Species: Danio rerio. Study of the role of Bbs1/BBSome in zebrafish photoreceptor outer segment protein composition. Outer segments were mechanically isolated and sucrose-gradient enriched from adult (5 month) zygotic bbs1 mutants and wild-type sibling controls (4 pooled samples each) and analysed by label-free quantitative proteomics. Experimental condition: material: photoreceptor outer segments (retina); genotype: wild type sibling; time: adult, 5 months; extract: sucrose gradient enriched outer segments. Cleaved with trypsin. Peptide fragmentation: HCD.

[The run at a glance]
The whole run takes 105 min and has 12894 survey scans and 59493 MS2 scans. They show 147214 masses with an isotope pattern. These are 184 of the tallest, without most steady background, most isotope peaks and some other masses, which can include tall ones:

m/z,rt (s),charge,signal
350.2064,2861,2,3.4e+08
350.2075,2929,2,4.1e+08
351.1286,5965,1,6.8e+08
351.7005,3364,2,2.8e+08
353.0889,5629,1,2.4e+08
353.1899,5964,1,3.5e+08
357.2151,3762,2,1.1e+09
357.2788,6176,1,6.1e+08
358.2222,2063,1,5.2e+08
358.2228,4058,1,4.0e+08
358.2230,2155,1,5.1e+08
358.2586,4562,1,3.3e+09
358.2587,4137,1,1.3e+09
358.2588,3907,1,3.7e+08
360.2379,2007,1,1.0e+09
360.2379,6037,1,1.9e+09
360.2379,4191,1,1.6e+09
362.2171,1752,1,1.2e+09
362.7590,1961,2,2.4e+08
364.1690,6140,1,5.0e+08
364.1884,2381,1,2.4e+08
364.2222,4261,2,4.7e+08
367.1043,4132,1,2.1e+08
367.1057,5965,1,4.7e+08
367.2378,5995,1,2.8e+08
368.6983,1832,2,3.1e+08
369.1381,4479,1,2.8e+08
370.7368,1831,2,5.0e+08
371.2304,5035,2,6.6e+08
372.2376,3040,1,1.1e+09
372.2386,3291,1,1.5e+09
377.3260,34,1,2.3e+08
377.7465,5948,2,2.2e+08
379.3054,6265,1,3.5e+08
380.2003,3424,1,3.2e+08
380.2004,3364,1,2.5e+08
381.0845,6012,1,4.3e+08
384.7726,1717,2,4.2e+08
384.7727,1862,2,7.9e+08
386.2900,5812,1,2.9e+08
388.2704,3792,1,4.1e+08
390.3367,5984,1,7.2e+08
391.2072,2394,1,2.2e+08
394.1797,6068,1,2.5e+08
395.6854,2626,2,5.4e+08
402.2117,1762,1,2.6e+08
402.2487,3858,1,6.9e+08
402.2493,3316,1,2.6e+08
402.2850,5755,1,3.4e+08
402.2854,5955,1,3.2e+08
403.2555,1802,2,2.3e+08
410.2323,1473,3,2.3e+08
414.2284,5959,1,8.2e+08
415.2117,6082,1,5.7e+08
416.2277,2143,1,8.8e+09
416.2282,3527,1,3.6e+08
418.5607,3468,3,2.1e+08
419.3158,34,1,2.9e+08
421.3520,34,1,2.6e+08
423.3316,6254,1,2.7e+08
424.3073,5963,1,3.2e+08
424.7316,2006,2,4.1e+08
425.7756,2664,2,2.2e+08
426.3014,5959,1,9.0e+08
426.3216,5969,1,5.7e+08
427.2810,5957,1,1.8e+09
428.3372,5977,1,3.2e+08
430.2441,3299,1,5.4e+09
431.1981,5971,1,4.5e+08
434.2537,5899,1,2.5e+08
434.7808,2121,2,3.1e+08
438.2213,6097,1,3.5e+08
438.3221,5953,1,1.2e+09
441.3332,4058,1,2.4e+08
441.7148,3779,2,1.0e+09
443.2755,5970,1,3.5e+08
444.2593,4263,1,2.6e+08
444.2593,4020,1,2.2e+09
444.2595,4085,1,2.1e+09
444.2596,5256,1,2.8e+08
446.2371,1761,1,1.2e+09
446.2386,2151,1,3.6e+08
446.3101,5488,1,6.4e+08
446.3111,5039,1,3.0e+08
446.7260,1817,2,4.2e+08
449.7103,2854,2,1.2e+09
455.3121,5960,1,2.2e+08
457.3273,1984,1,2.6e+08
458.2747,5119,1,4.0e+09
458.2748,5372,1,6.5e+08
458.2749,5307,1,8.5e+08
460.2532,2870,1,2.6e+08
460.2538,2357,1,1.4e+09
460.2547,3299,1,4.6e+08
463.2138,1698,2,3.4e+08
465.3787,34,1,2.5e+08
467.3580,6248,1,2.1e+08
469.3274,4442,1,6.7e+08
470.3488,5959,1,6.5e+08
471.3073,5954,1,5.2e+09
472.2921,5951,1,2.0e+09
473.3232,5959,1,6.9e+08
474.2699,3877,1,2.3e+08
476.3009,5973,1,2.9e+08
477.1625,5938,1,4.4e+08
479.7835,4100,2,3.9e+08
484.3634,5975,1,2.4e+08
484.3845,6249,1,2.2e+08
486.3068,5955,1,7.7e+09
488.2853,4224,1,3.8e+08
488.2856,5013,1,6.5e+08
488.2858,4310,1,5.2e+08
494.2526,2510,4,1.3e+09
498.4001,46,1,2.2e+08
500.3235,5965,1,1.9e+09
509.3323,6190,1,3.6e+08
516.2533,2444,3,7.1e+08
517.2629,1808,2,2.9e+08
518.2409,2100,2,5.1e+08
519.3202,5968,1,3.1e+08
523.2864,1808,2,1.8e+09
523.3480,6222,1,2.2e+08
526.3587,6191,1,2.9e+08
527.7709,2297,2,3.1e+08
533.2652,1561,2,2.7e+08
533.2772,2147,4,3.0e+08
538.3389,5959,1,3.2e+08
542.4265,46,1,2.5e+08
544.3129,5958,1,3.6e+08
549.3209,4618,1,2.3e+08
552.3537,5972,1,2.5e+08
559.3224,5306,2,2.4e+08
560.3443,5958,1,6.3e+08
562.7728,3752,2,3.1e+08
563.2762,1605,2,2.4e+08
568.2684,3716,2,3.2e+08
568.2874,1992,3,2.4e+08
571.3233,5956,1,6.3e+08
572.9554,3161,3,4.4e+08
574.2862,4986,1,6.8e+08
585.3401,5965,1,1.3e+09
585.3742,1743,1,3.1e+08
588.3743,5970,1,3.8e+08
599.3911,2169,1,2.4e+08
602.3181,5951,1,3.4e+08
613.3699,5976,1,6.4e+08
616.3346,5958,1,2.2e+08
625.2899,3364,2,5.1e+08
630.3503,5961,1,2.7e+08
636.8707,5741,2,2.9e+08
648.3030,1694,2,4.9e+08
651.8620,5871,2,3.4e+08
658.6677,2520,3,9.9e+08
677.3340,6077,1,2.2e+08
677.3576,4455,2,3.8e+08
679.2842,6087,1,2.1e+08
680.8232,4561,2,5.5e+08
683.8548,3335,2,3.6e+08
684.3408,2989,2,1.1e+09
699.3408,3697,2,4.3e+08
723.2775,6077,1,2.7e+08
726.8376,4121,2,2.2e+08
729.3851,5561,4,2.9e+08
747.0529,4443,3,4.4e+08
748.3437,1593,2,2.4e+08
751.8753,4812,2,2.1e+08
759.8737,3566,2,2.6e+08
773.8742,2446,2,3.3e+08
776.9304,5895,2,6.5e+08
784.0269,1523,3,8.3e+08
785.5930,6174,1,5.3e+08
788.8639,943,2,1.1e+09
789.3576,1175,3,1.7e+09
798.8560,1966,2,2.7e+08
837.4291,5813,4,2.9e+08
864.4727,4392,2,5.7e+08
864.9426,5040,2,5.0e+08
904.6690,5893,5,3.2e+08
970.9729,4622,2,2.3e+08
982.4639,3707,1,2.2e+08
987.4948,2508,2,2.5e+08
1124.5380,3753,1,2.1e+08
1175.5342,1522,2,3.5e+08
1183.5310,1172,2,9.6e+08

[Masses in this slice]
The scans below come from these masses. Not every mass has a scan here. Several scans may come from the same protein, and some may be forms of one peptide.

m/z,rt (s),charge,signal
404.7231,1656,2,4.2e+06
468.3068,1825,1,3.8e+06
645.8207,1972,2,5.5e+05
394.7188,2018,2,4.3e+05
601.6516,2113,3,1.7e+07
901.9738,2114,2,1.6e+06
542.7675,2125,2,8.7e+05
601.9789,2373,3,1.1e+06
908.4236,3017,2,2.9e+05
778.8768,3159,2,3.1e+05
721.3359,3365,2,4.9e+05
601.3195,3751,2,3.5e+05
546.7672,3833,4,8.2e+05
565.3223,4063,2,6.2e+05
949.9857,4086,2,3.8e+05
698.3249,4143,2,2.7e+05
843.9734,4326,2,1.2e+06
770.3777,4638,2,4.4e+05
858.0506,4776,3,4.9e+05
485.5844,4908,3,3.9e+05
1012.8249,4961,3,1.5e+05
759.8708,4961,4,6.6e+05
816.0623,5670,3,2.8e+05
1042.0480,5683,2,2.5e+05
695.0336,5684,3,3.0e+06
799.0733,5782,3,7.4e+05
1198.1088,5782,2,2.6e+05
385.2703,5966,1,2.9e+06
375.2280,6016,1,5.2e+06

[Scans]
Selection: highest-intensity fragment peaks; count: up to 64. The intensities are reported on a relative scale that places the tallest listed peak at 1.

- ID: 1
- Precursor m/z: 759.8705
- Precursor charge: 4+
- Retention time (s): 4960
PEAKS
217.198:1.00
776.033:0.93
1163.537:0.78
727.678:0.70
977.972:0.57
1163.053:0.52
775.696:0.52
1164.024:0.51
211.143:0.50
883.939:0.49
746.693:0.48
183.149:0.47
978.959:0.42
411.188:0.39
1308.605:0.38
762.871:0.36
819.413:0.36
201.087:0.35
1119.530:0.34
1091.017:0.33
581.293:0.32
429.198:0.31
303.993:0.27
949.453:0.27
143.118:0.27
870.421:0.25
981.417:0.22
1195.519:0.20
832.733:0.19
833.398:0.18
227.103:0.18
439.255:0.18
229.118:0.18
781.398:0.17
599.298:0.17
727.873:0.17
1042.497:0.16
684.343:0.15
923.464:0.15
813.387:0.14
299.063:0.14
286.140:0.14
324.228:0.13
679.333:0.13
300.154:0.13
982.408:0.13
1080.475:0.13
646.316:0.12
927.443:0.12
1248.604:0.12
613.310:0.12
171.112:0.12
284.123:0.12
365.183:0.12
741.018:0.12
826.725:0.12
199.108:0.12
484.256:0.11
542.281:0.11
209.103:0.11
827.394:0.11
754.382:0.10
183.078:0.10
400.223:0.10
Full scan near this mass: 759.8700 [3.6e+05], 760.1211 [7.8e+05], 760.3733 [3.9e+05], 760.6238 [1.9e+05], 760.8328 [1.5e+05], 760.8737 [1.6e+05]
Best candidate: EALDLGISGPEGMEISRPEELEAEATHR - almost certain
Source protein: Collapsin response mediator protein 5.2 (dpysl5b, Q52PJ8)
Identified fragments:
484.256	y4
613.310	y5
684.343	y6
813.387	y7
762.871	y13²⁺
819.413	y14²⁺
883.939	y15²⁺
949.453	y16²⁺
977.972	y17²⁺
1042.497	y18²⁺
1091.017	y19²⁺
727.678	y19³⁺
1119.530	y20²⁺
746.693	y20³⁺
1163.053	y21²⁺
775.696	y21³⁺
201.087	b2
429.198	b4
542.281	b5
599.298	b6
183.078	b2-H2O
411.188	b4-H2O
581.293	b6-H2O
781.398	b8-H2O
143.118	internal-LG-CO
171.112	internal-LG
199.108	internal-PE-CO
227.103	internal-PE
229.118	internal-LD
284.123	internal-GPE
286.140	internal-DLG
300.154	internal-ALD
776.033	y21³⁺+i

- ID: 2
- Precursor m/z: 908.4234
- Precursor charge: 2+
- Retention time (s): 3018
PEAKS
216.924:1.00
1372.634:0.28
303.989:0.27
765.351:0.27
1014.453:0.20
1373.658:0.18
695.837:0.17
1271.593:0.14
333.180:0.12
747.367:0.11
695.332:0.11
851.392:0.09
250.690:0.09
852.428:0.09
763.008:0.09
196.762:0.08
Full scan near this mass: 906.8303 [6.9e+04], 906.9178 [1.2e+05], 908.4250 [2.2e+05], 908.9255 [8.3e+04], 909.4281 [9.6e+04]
Best candidate: GTGEVTGTVYFNQEGEK - highly likely
Source protein: Superoxide dismutase [Cu-Zn] (sod1, O73872)
Identified fragments:
333.180	y3
851.392	y7
1014.453	y8
1271.593	y11
1372.634	y12

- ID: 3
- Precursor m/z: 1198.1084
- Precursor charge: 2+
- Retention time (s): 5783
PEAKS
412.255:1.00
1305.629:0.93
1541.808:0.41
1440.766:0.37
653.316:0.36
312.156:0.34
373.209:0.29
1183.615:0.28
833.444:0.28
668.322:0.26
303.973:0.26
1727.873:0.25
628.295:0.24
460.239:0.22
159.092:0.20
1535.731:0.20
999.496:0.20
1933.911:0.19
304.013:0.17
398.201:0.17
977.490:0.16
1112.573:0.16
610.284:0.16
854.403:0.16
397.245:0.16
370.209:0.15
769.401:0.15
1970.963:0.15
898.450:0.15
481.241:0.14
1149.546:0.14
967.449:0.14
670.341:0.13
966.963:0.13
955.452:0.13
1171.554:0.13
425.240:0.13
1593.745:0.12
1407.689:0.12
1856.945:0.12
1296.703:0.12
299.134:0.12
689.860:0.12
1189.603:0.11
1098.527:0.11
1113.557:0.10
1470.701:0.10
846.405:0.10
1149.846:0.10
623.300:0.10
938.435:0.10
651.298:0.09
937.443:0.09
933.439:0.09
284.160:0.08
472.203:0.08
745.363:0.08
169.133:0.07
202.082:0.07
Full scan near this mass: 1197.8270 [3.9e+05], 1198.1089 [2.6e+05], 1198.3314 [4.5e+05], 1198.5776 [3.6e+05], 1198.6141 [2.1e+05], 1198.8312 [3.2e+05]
Best candidate: PVDINEWTGSLALTEVEEPPAK - almost certain
Source protein: Phosphatidylethanolamine binding protein (pebp1, Q6NYS4)
Identified fragments:
412.255	y4
670.341	y6
769.401	y7
898.450	y8
999.496	y9
1112.573	y10
1183.615	y11
1296.703	y12
1440.766	y14
1541.808	y15
1727.873	y16
1856.945	y17
1970.963	y18
312.156	b3
425.240	b4
668.322	b6
854.403	b7
955.452	b8
653.316	y6-NH3
977.490	y18-NH3²⁺
651.298	b6-NH3
937.443	b8-H2O
938.435	b8-NH3
169.133	a2
284.160	a3
397.245	a4
1189.603	parent-NH3²⁺
472.203	internal-DINE
159.092	immonium W

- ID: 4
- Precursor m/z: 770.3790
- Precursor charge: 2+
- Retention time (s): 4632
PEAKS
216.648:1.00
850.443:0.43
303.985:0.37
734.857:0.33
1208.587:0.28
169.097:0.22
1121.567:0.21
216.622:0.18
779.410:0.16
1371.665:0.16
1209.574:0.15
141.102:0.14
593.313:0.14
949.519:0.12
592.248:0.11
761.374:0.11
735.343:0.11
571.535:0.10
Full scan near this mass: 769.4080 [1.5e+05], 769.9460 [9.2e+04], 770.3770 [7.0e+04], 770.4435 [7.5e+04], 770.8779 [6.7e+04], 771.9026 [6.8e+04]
Best candidate: APYSGDVASVMSSIR - almost certain
Source protein: Collapsin response mediator protein 5.2 (dpysl5b, Q52PJ8)
Identified fragments:
593.313	y5
779.410	y7
850.443	y8
949.519	y9
1121.567	y11
1208.587	y12
1371.665	y13
734.857	y14²⁺
169.097	b2
141.102	a2
761.374	parent-H2O²⁺

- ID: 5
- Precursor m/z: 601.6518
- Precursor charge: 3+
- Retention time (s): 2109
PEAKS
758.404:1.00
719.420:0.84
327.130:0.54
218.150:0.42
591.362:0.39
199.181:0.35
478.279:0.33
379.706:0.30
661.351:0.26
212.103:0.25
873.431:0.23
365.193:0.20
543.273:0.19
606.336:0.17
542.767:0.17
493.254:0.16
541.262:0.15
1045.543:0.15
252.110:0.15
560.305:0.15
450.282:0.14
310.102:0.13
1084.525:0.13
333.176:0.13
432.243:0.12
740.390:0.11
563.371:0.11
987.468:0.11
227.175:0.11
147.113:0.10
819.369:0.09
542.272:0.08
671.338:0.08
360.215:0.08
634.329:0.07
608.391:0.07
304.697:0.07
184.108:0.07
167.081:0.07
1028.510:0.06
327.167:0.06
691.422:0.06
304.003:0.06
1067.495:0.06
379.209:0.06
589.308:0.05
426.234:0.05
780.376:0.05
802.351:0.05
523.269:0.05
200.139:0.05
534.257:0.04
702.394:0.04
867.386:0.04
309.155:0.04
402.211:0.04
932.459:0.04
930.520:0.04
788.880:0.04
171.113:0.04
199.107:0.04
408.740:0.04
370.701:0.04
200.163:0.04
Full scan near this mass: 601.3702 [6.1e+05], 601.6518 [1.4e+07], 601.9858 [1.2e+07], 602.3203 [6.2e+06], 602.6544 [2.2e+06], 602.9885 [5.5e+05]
Best candidate: IINHIQPNDPTQVDAK - almost certain
Source protein: ATP synthase F(0) complex subunit 8 (mt-atp8, Q9MIY6)
Identified fragments:
147.113	y1
218.150	y2
333.176	y3
432.243	y4
560.305	y5
661.351	y6
758.404	y7
379.706	y7²⁺
873.431	y8
987.468	y9
1084.525	y10
542.767	y10²⁺
227.175	b2
478.279	b4
591.362	b5
719.420	b6
360.215	b6²⁺
408.740	b7²⁺
930.520	b8
1045.543	b9
200.139	y2-H2O
543.273	y5-NH3
740.390	y7-H2O
370.701	y7-H2O²⁺
1067.495	y10-NH3
534.257	y10-NH3²⁺
780.376	y14-NH3²⁺
702.394	b6-NH3
1028.510	b9-NH3
199.181	a2
450.282	a4
563.371	a5
691.422	a6
171.113	internal-PT-CO
184.108	internal-PN-CO
199.107	internal-PT
212.103	internal-PN
252.110	internal-NH
309.155	internal-PTQ-H2O
327.130	internal-PND
327.167	internal-PTQ
365.193	internal-INH
379.209	internal-HIQ
426.234	internal-PTQV
493.254	internal-NHIQ
541.262	internal-PTQVD

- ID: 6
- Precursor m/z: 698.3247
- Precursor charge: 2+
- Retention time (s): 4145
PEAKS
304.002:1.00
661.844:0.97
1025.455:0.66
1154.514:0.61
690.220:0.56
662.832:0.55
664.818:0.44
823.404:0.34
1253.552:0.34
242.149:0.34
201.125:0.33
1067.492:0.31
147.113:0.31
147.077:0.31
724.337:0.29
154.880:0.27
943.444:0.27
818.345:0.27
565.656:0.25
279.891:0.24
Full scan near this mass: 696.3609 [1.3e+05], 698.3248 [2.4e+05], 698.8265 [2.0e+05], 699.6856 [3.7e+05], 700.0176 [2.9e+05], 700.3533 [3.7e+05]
Best candidate: AAVESDVDFWEK - almost certain
Source protein: Peroxisomal biogenesis factor 5 isoform X1 (pex5, A0AC58HFT8)
Identified fragments:
147.113	y1
724.337	y5
823.404	y6
1025.455	y8
1154.514	y9
1253.552	y10
242.149	b3

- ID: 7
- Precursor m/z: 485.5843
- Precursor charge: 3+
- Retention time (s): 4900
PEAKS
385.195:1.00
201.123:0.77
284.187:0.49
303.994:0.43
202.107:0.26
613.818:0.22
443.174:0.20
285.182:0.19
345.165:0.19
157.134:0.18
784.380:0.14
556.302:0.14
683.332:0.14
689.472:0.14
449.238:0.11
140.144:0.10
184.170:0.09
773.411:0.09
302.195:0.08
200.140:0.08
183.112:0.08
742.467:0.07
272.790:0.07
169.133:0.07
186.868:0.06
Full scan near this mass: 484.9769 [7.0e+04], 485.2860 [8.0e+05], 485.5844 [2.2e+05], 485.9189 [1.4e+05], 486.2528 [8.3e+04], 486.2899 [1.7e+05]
Best candidate: DLDTLLTHFSHR - highly likely
Source protein: Peroxisomal biogenesis factor 5 isoform X1 (pex5, A0AC58HFT8)
Identified fragments:
683.332	y5
784.380	y6
449.238	y7²⁺
556.302	y9²⁺
613.818	y10²⁺
201.123	a2

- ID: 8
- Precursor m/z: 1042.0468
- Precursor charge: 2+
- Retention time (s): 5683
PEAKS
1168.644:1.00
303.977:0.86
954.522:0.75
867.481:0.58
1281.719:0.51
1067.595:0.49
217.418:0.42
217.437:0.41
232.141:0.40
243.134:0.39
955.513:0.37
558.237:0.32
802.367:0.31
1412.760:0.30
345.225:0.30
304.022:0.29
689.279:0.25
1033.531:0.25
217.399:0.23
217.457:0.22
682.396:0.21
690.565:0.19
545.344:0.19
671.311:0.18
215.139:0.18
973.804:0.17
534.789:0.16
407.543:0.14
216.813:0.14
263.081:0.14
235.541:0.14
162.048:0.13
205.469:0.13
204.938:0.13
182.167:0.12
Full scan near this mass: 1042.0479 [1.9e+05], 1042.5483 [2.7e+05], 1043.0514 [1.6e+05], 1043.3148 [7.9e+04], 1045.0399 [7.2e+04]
Best candidate: IEIEDAMLTLSGQHSIIGR - almost certain
Source protein: Superoxide dismutase [Cu-Zn] (sod1, O73872)
Identified fragments:
232.141	y2
345.225	y3
545.344	y5
682.396	y6
867.481	y8
954.522	y9
1067.595	y10
1168.644	y11
1281.719	y12
1412.760	y13
243.134	b2
802.367	b7
215.139	a2
1033.531	parent-NH3²⁺

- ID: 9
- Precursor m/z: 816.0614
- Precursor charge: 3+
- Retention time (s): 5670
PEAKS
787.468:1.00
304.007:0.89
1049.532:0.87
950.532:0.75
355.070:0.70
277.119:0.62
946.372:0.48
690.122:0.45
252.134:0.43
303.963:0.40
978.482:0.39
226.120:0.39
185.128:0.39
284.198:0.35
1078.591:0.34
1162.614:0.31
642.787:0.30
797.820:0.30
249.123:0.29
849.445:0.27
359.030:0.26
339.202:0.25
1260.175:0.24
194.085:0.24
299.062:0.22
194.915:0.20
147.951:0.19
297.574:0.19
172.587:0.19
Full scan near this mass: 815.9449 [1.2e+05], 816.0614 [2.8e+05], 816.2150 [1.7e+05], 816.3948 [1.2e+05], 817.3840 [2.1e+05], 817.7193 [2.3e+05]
Best candidate: GGHFAAM[Oxidation]EEPQLLAEDVQNFVK - about even
Source protein: Epoxide hydrolase (ephx1, Q7ZVB4), if the peptide is right
Identified fragments:
849.445	y7
978.482	y8
1049.532	y9
1162.614	y10
946.372	b9
642.787	b12²⁺
339.202	internal-PQL

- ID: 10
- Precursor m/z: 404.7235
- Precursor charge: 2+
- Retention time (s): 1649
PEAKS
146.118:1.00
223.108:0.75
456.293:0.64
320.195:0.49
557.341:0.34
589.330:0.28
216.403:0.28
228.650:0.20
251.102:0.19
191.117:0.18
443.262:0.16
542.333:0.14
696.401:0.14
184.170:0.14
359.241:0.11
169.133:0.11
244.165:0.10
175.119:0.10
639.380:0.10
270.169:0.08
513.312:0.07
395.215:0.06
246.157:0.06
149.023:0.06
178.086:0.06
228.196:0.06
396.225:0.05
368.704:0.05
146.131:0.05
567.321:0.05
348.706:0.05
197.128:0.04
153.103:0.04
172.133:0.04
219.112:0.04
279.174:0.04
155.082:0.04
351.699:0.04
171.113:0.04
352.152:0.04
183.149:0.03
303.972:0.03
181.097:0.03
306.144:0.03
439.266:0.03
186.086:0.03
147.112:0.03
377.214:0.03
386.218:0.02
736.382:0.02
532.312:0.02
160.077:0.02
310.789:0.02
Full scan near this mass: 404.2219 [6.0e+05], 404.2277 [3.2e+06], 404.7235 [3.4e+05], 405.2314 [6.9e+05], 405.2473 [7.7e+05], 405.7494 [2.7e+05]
Best candidate: SYTPIAR selected as M+1 - highly likely
Source protein: Epoxide hydrolase (ephx1, Q7ZVB4)
Identified fragments:
175.119	y1
246.157	y2
359.241	y3
456.293	y4
228.650	y4²⁺
557.341	y5
279.174	y5²⁺
251.102	b2
352.152	b3
439.266	y4-NH3
270.169	y5-H2O²⁺
351.699	y6-H2O²⁺
223.108	a2
395.215	parent-H2O²⁺

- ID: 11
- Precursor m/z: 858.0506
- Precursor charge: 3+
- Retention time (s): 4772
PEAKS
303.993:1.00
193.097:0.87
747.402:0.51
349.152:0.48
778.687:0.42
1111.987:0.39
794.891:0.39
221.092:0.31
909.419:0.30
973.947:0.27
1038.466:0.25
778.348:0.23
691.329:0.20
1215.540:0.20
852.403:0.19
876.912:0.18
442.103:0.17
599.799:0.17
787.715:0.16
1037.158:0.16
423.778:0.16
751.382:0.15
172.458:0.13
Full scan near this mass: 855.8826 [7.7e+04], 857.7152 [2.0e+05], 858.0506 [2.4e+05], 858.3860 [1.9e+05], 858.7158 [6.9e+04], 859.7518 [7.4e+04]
Best candidate: GYQFEEDNPYLSHEDPFAEGVK selected as M+1 - highly likely
Source protein: Peroxisomal biogenesis factor 5 isoform X1 (pex5, A0AC58HFT8)
Identified fragments:
747.402	y7
794.891	y14²⁺
909.419	y16²⁺
973.947	y17²⁺
1038.466	y18²⁺
1111.987	y19²⁺
221.092	b2
349.152	b3
193.097	a2

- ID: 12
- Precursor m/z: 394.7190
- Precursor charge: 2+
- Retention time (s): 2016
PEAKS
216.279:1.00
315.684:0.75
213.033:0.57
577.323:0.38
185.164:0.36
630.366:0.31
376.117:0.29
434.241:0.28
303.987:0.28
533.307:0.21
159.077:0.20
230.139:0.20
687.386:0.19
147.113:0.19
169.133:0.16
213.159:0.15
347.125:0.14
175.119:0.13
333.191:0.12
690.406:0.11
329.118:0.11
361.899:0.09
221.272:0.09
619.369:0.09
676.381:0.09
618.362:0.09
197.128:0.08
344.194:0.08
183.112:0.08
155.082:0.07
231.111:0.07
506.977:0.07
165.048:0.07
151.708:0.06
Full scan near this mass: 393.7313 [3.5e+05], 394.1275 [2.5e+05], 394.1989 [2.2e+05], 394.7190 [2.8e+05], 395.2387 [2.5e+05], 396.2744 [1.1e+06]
Best candidate: TGPVTWK - almost certain
Source protein: Protein SCO1 homolog, mitochondrial (sco1, E7FD19)
Identified fragments:
147.113	y1
333.191	y2
434.241	y3
533.307	y4
630.366	y5
315.684	y5²⁺
687.386	y6
344.194	y6²⁺
159.077	b2

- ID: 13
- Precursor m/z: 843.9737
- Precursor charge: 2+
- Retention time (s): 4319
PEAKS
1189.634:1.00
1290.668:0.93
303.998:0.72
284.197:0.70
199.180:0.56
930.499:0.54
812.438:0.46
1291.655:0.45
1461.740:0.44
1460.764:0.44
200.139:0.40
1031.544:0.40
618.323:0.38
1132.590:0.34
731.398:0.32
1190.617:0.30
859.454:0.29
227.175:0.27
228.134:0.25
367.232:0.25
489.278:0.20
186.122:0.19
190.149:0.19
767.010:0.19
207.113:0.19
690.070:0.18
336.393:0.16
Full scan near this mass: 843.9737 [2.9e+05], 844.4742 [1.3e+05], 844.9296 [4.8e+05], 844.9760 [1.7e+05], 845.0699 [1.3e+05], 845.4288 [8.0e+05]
Best candidate: LIGLTGTTAQIEQVSR - almost certain
Source protein: Protein SCO1 homolog, mitochondrial (sco1, E7FD19)
Identified fragments:
489.278	y4
618.323	y5
731.398	y6
859.454	y7
930.499	y8
1031.544	y9
1132.590	y10
1189.634	y11
1290.668	y12
1460.764	y14
227.175	b2
284.197	b3
199.180	a2
200.139	internal-QV-CO
228.134	internal-QV

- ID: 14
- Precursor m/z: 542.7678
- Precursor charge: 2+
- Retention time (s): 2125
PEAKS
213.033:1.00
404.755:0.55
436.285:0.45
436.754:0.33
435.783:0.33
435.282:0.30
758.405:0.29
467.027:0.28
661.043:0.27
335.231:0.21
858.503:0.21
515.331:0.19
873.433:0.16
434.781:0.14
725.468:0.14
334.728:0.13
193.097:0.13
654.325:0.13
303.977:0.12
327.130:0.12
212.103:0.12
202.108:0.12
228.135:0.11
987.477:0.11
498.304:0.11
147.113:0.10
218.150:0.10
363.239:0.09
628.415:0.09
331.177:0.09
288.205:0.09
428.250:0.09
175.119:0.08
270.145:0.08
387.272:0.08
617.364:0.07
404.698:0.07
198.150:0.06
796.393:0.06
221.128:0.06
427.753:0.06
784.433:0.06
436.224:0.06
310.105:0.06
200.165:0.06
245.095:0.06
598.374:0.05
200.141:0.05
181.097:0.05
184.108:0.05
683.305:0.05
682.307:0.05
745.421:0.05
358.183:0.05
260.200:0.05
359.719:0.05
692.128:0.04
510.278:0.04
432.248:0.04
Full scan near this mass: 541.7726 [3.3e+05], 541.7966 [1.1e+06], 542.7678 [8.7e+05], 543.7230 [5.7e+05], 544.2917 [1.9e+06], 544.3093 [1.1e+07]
Compared with scan 5, the neutral mass is about 718.41 Da lighter. Shared peaks include scan 5's y1, y2, y4, y7, y8 and y9. Moved by the same mass: that scan's b8 to 212.103 (b2 here), b9 to 327.130 (b3 here).
Best candidate: PNDPTQVDAK - almost certain
Source protein: ATP synthase F(0) complex subunit 8 (mt-atp8, Q9MIY6)
Identified fragments:
147.113	y1
218.150	y2
432.248	y4
331.177	y6²⁺
758.405	y7
873.433	y8
987.477	y9
212.103	b2
327.130	b3
200.141	y2-H2O
310.105	b3-NH3
184.108	a2

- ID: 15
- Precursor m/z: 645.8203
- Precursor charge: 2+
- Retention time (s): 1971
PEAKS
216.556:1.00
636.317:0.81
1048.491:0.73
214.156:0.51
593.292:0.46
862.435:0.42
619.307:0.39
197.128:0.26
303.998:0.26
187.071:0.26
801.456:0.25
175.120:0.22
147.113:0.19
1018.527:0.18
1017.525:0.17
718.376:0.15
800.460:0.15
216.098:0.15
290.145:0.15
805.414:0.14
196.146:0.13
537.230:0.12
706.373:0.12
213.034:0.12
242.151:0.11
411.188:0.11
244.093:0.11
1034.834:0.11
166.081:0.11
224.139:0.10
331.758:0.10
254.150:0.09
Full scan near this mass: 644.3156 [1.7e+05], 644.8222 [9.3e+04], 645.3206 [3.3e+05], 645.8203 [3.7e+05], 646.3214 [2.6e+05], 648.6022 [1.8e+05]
Best candidate: QIGEGSVTVEDR selected as M+1 - almost certain
Source protein: Peroxisomal biogenesis factor 5 isoform X1 (pex5, A0AC58HFT8)
Identified fragments:
175.120	y1
290.145	y2
619.307	y5
718.376	y6
805.414	y7
862.435	y8
1048.491	y10
242.151	b2
224.139	b2-H2O
411.188	b4-NH3
214.156	a2
636.317	parent-H2O²⁺
187.071	internal-GE
244.093	internal-GEG

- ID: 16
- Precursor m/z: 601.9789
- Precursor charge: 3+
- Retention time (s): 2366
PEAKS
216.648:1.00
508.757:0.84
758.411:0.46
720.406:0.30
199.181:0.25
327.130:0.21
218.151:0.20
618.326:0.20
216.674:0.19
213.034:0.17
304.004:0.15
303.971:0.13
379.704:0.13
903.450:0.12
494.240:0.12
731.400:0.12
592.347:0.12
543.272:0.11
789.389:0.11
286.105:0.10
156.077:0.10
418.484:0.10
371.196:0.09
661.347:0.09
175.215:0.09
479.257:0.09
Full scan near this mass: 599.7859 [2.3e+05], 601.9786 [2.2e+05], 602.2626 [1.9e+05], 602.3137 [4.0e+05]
Relative to scan 5, the neutral mass is about 0.98 Da heavier. The peaks in common include scan 5's y2, y6, y7 and y7²⁺. Moved by the same mass: that scan's b4 to 479.257, b5 to 592.347, b6 to 720.406.
Best candidate: IIN[Deamidated]HIQPNDPTQVDAK - highly likely
Source protein: ATP synthase F(0) complex subunit 8 (mt-atp8, Q9MIY6)
Identified fragments:
218.151	y2
661.347	y6
758.411	y7
379.704	y7²⁺
494.240	y9²⁺
789.389	y14²⁺
479.257	b4
592.347	b5
720.406	b6
543.272	y5-NH3
371.196	y7-NH3²⁺
199.181	a2
327.130	internal-PND

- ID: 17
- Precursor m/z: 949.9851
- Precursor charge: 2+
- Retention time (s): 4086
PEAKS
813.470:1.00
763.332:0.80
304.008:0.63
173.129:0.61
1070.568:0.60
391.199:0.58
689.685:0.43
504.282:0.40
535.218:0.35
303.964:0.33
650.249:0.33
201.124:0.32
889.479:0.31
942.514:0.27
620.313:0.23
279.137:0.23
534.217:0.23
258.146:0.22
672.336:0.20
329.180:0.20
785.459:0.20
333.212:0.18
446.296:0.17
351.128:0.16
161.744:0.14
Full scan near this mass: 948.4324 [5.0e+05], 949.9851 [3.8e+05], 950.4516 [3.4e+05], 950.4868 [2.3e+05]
Best candidate: unidentified

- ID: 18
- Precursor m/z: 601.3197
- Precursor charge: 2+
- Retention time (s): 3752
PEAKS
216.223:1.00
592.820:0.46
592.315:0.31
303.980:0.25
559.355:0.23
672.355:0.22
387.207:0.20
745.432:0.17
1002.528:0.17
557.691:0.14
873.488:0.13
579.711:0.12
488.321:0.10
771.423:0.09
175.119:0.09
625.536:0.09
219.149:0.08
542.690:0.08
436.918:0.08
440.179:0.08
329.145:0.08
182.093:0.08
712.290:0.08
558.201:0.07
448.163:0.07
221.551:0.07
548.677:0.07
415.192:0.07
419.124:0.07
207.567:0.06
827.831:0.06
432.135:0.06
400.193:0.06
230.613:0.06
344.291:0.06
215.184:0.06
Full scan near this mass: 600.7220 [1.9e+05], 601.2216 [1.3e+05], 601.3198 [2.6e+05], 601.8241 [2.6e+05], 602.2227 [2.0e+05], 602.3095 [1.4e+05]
Best candidate: QAEQWATLVR - almost certain
Source protein: Peroxisomal biogenesis factor 5 isoform X1 (pex5, A0AC58HFT8)
Identified fragments:
175.119	y1
488.321	y4
559.355	y5
745.432	y6
873.488	y7
1002.528	y8
329.145	b3
182.093	b2-H2O
440.179	b4-NH3
592.315	parent-H2O²⁺

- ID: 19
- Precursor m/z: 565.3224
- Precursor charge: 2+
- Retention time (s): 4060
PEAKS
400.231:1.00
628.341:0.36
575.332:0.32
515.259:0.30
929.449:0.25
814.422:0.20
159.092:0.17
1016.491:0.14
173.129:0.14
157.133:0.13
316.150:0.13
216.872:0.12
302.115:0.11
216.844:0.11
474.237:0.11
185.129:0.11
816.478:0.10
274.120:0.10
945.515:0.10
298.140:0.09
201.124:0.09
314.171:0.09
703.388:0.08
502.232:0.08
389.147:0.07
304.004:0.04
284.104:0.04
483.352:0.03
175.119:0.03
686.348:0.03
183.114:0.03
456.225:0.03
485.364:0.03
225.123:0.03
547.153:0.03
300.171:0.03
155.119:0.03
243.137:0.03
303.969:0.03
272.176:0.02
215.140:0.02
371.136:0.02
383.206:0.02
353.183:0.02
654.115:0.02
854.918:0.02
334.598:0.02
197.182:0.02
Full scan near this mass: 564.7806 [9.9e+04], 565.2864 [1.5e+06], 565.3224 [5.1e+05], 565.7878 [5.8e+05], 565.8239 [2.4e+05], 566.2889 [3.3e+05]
Best candidate: ALELQPGFVR - almost certain
Source protein: Peroxisomal biogenesis factor 5 isoform X1 (pex5, A0AC58HFT8)
Identified fragments:
175.119	y1
575.332	y5
703.388	y6
816.478	y7
945.515	y8
185.129	b2
314.171	b3
400.231	y7-NH3²⁺
157.133	a2

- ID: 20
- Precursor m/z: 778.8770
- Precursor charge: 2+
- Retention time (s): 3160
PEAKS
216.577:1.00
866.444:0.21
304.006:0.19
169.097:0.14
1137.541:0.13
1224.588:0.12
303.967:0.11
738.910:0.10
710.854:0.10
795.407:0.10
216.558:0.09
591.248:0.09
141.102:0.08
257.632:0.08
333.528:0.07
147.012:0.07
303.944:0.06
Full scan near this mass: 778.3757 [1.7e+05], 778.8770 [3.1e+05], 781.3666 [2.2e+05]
Best candidate: APYSGDVASVM[Oxidation]SSIR selected as M+1 - highly likely
Source protein: Collapsin response mediator protein 5.2 (dpysl5b, Q52PJ8)
Identified fragments:
795.407	y7
866.444	y8
1137.541	y11
1224.588	y12
169.097	b2
591.248	b6
141.102	a2

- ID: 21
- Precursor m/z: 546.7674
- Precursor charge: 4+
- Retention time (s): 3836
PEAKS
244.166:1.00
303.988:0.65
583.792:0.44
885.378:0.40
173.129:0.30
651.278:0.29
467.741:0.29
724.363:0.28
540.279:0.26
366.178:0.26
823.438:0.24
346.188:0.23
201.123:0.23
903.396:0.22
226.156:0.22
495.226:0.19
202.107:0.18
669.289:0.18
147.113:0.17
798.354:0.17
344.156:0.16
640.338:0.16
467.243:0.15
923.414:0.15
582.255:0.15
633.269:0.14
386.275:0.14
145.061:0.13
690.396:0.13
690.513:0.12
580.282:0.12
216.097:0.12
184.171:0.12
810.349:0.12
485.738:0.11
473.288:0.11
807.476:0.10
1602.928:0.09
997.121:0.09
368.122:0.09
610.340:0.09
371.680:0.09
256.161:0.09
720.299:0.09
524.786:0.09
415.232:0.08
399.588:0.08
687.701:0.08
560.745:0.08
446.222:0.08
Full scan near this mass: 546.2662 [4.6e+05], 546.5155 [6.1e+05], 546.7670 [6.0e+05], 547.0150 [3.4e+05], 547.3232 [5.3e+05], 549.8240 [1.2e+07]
Best candidate: DLHESSFSLSGAQVDDHIPK selected as M+2 - almost certain
Source protein: Collapsin response mediator protein 5.2 (dpysl5b, Q52PJ8)
Identified fragments:
147.113	y1
244.166	y2
724.363	y6
823.438	y7
540.279	y10²⁺
583.792	y11²⁺
640.338	y12²⁺
366.178	b3
495.226	b4
582.255	b5
669.289	b6
903.396	b8
226.156	y2-H2O
467.243	y8-H2O²⁺
467.741	y8-NH3²⁺
651.278	b6-H2O
798.354	b7-H2O
885.378	b8-H2O
201.123	a2
145.061	internal-SG
216.097	internal-SGA
344.156	internal-SGAQ
368.122	internal-DDH

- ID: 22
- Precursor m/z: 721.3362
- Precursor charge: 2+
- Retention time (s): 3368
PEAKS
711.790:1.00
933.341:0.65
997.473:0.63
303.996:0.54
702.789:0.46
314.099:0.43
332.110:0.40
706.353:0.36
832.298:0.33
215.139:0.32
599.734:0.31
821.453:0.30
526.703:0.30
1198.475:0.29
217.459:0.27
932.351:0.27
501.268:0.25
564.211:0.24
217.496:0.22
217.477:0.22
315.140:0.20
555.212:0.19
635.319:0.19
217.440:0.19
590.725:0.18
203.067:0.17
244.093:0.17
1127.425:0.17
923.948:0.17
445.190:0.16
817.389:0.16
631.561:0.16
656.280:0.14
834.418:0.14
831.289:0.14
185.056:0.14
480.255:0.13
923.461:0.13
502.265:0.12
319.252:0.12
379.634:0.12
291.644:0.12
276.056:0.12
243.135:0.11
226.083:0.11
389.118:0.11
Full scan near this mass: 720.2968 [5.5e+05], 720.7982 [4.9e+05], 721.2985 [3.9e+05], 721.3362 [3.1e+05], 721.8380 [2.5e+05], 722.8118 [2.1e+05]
Best candidate: DSELYQALNTC[Carbamidomethyl]K - almost certain
Source protein: Collapsin response mediator protein 5.2 (dpysl5b, Q52PJ8)
Identified fragments:
635.319	y5
706.353	y6
834.418	y7
997.473	y8
203.067	b2
332.110	b3
445.190	b4
817.389	y7-NH3
185.056	b2-H2O
314.099	b3-H2O

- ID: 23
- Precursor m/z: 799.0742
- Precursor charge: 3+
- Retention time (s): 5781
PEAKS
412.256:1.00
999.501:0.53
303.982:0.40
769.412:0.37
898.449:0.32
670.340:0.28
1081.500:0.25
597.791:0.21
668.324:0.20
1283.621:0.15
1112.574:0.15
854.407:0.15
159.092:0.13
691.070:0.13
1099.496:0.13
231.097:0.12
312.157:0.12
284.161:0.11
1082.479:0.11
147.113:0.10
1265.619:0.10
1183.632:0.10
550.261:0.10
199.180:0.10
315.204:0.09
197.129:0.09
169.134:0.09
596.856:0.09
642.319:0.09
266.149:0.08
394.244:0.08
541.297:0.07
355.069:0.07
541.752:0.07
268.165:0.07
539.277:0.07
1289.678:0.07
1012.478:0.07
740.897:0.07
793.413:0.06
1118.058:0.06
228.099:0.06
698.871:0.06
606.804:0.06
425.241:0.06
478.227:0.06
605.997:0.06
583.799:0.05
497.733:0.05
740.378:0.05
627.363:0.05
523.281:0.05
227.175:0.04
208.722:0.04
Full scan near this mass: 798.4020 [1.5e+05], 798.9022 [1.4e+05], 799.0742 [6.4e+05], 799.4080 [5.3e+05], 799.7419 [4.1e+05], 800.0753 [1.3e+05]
Same neutral mass as scan 3, at another charge and at about the same time. The peaks in common include that scan's b7, y4, y6, y7, y8, y9, y10 and y11.
Best candidate: PVDINEWTGSLALTEVEEPPAK - almost certain
Source protein: Phosphatidylethanolamine binding protein (pebp1, Q6NYS4)
Identified fragments:
147.113	y1
315.204	y3
412.256	y4
541.297	y5
670.340	y6
769.412	y7
898.449	y8
999.501	y9
1112.574	y10
1183.632	y11
197.129	b2
312.157	b3
425.241	b4
539.277	b5
668.324	b6
854.407	b7
1012.478	b9
1099.496	b10
1283.621	b12
394.244	y4-H2O
523.281	y5-H2O
583.799	y11-NH3²⁺
1081.500	b10-H2O
1082.479	b10-NH3
1265.619	b12-H2O
169.134	a2
284.161	a3
231.097	internal-TE
266.149	internal-PPA
159.092	immonium W

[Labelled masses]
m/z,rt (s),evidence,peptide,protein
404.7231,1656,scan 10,SYTPIAR selected as M+1,ephx1
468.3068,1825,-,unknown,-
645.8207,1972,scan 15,QIGEGSVTVEDR selected as M+1,pex5
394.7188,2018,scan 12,TGPVTWK,sco1
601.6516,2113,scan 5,IINHIQPNDPTQVDAK,mt-atp8
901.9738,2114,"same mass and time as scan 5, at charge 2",IINHIQPNDPTQVDAK,mt-atp8
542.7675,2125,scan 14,PNDPTQVDAK,mt-atp8
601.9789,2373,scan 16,IIN[Deamidated]HIQPNDPTQVDAK,mt-atp8
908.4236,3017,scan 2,GTGEVTGTVYFNQEGEK,sod1
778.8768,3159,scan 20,APYSGDVASVM[Oxidation]SSIR selected as M+1,dpysl5b
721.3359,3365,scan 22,DSELYQALNTC[Carbamidomethyl]K,dpysl5b
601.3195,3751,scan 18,QAEQWATLVR,pex5
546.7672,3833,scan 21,DLHESSFSLSGAQVDDHIPK selected as M+2,dpysl5b
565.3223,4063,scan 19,ALELQPGFVR,pex5
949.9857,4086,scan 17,unknown,-
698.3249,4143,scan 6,AAVESDVDFWEK,pex5
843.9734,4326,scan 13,LIGLTGTTAQIEQVSR,sco1
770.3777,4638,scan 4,APYSGDVASVMSSIR,dpysl5b
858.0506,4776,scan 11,GYQFEEDNPYLSHEDPFAEGVK selected as M+1,pex5
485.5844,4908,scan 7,DLDTLLTHFSHR,pex5
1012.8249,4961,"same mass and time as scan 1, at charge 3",EALDLGISGPEGMEISRPEELEAEATHR,dpysl5b
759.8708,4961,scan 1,EALDLGISGPEGMEISRPEELEAEATHR,dpysl5b
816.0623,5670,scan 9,GGHFAAM[Oxidation]EEPQLLAEDVQNFVK (uncertain),"ephx1, if the peptide is right"
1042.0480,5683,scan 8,IEIEDAMLTLSGQHSIIGR,sod1
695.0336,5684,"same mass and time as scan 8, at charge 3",IEIEDAMLTLSGQHSIIGR,sod1
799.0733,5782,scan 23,PVDINEWTGSLALTEVEEPPAK,pebp1
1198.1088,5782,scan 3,PVDINEWTGSLALTEVEEPPAK,pebp1
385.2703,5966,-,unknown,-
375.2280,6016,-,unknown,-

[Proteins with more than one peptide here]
- Scans 1, 4, 20, 21 and 22: 4 peptides of Collapsin response mediator protein 5.2 (dpysl5b, Q52PJ8). These scans cover residues 172-183, 205-232, 491-505 and 531-550 of its 568 residues.
- Scans 2 and 8: 2 peptides of Superoxide dismutase [Cu-Zn] (sod1, O73872). These scans cover residues 11-27 and 98-116 of its 154 residues.
- Scans 5, 14 and 16: 2 peptides of ATP synthase F(0) complex subunit 8 (mt-atp8, Q9MIY6). These scans cover residues 28-43 of its 54 residues.
- Scans 6, 7, 11, 15, 18 and 19: 6 peptides of Peroxisomal biogenesis factor 5 isoform X1 (pex5, A0AC58HFT8). These scans cover residues 206-217, 267-276, 302-313, 346-367, 574-583 and 662-673 of its 678 residues.
- Scans 12 and 13: 2 peptides of Protein SCO1 homolog, mitochondrial (sco1, E7FD19). These scans cover residues 107-113 and 241-256 of its 318 residues.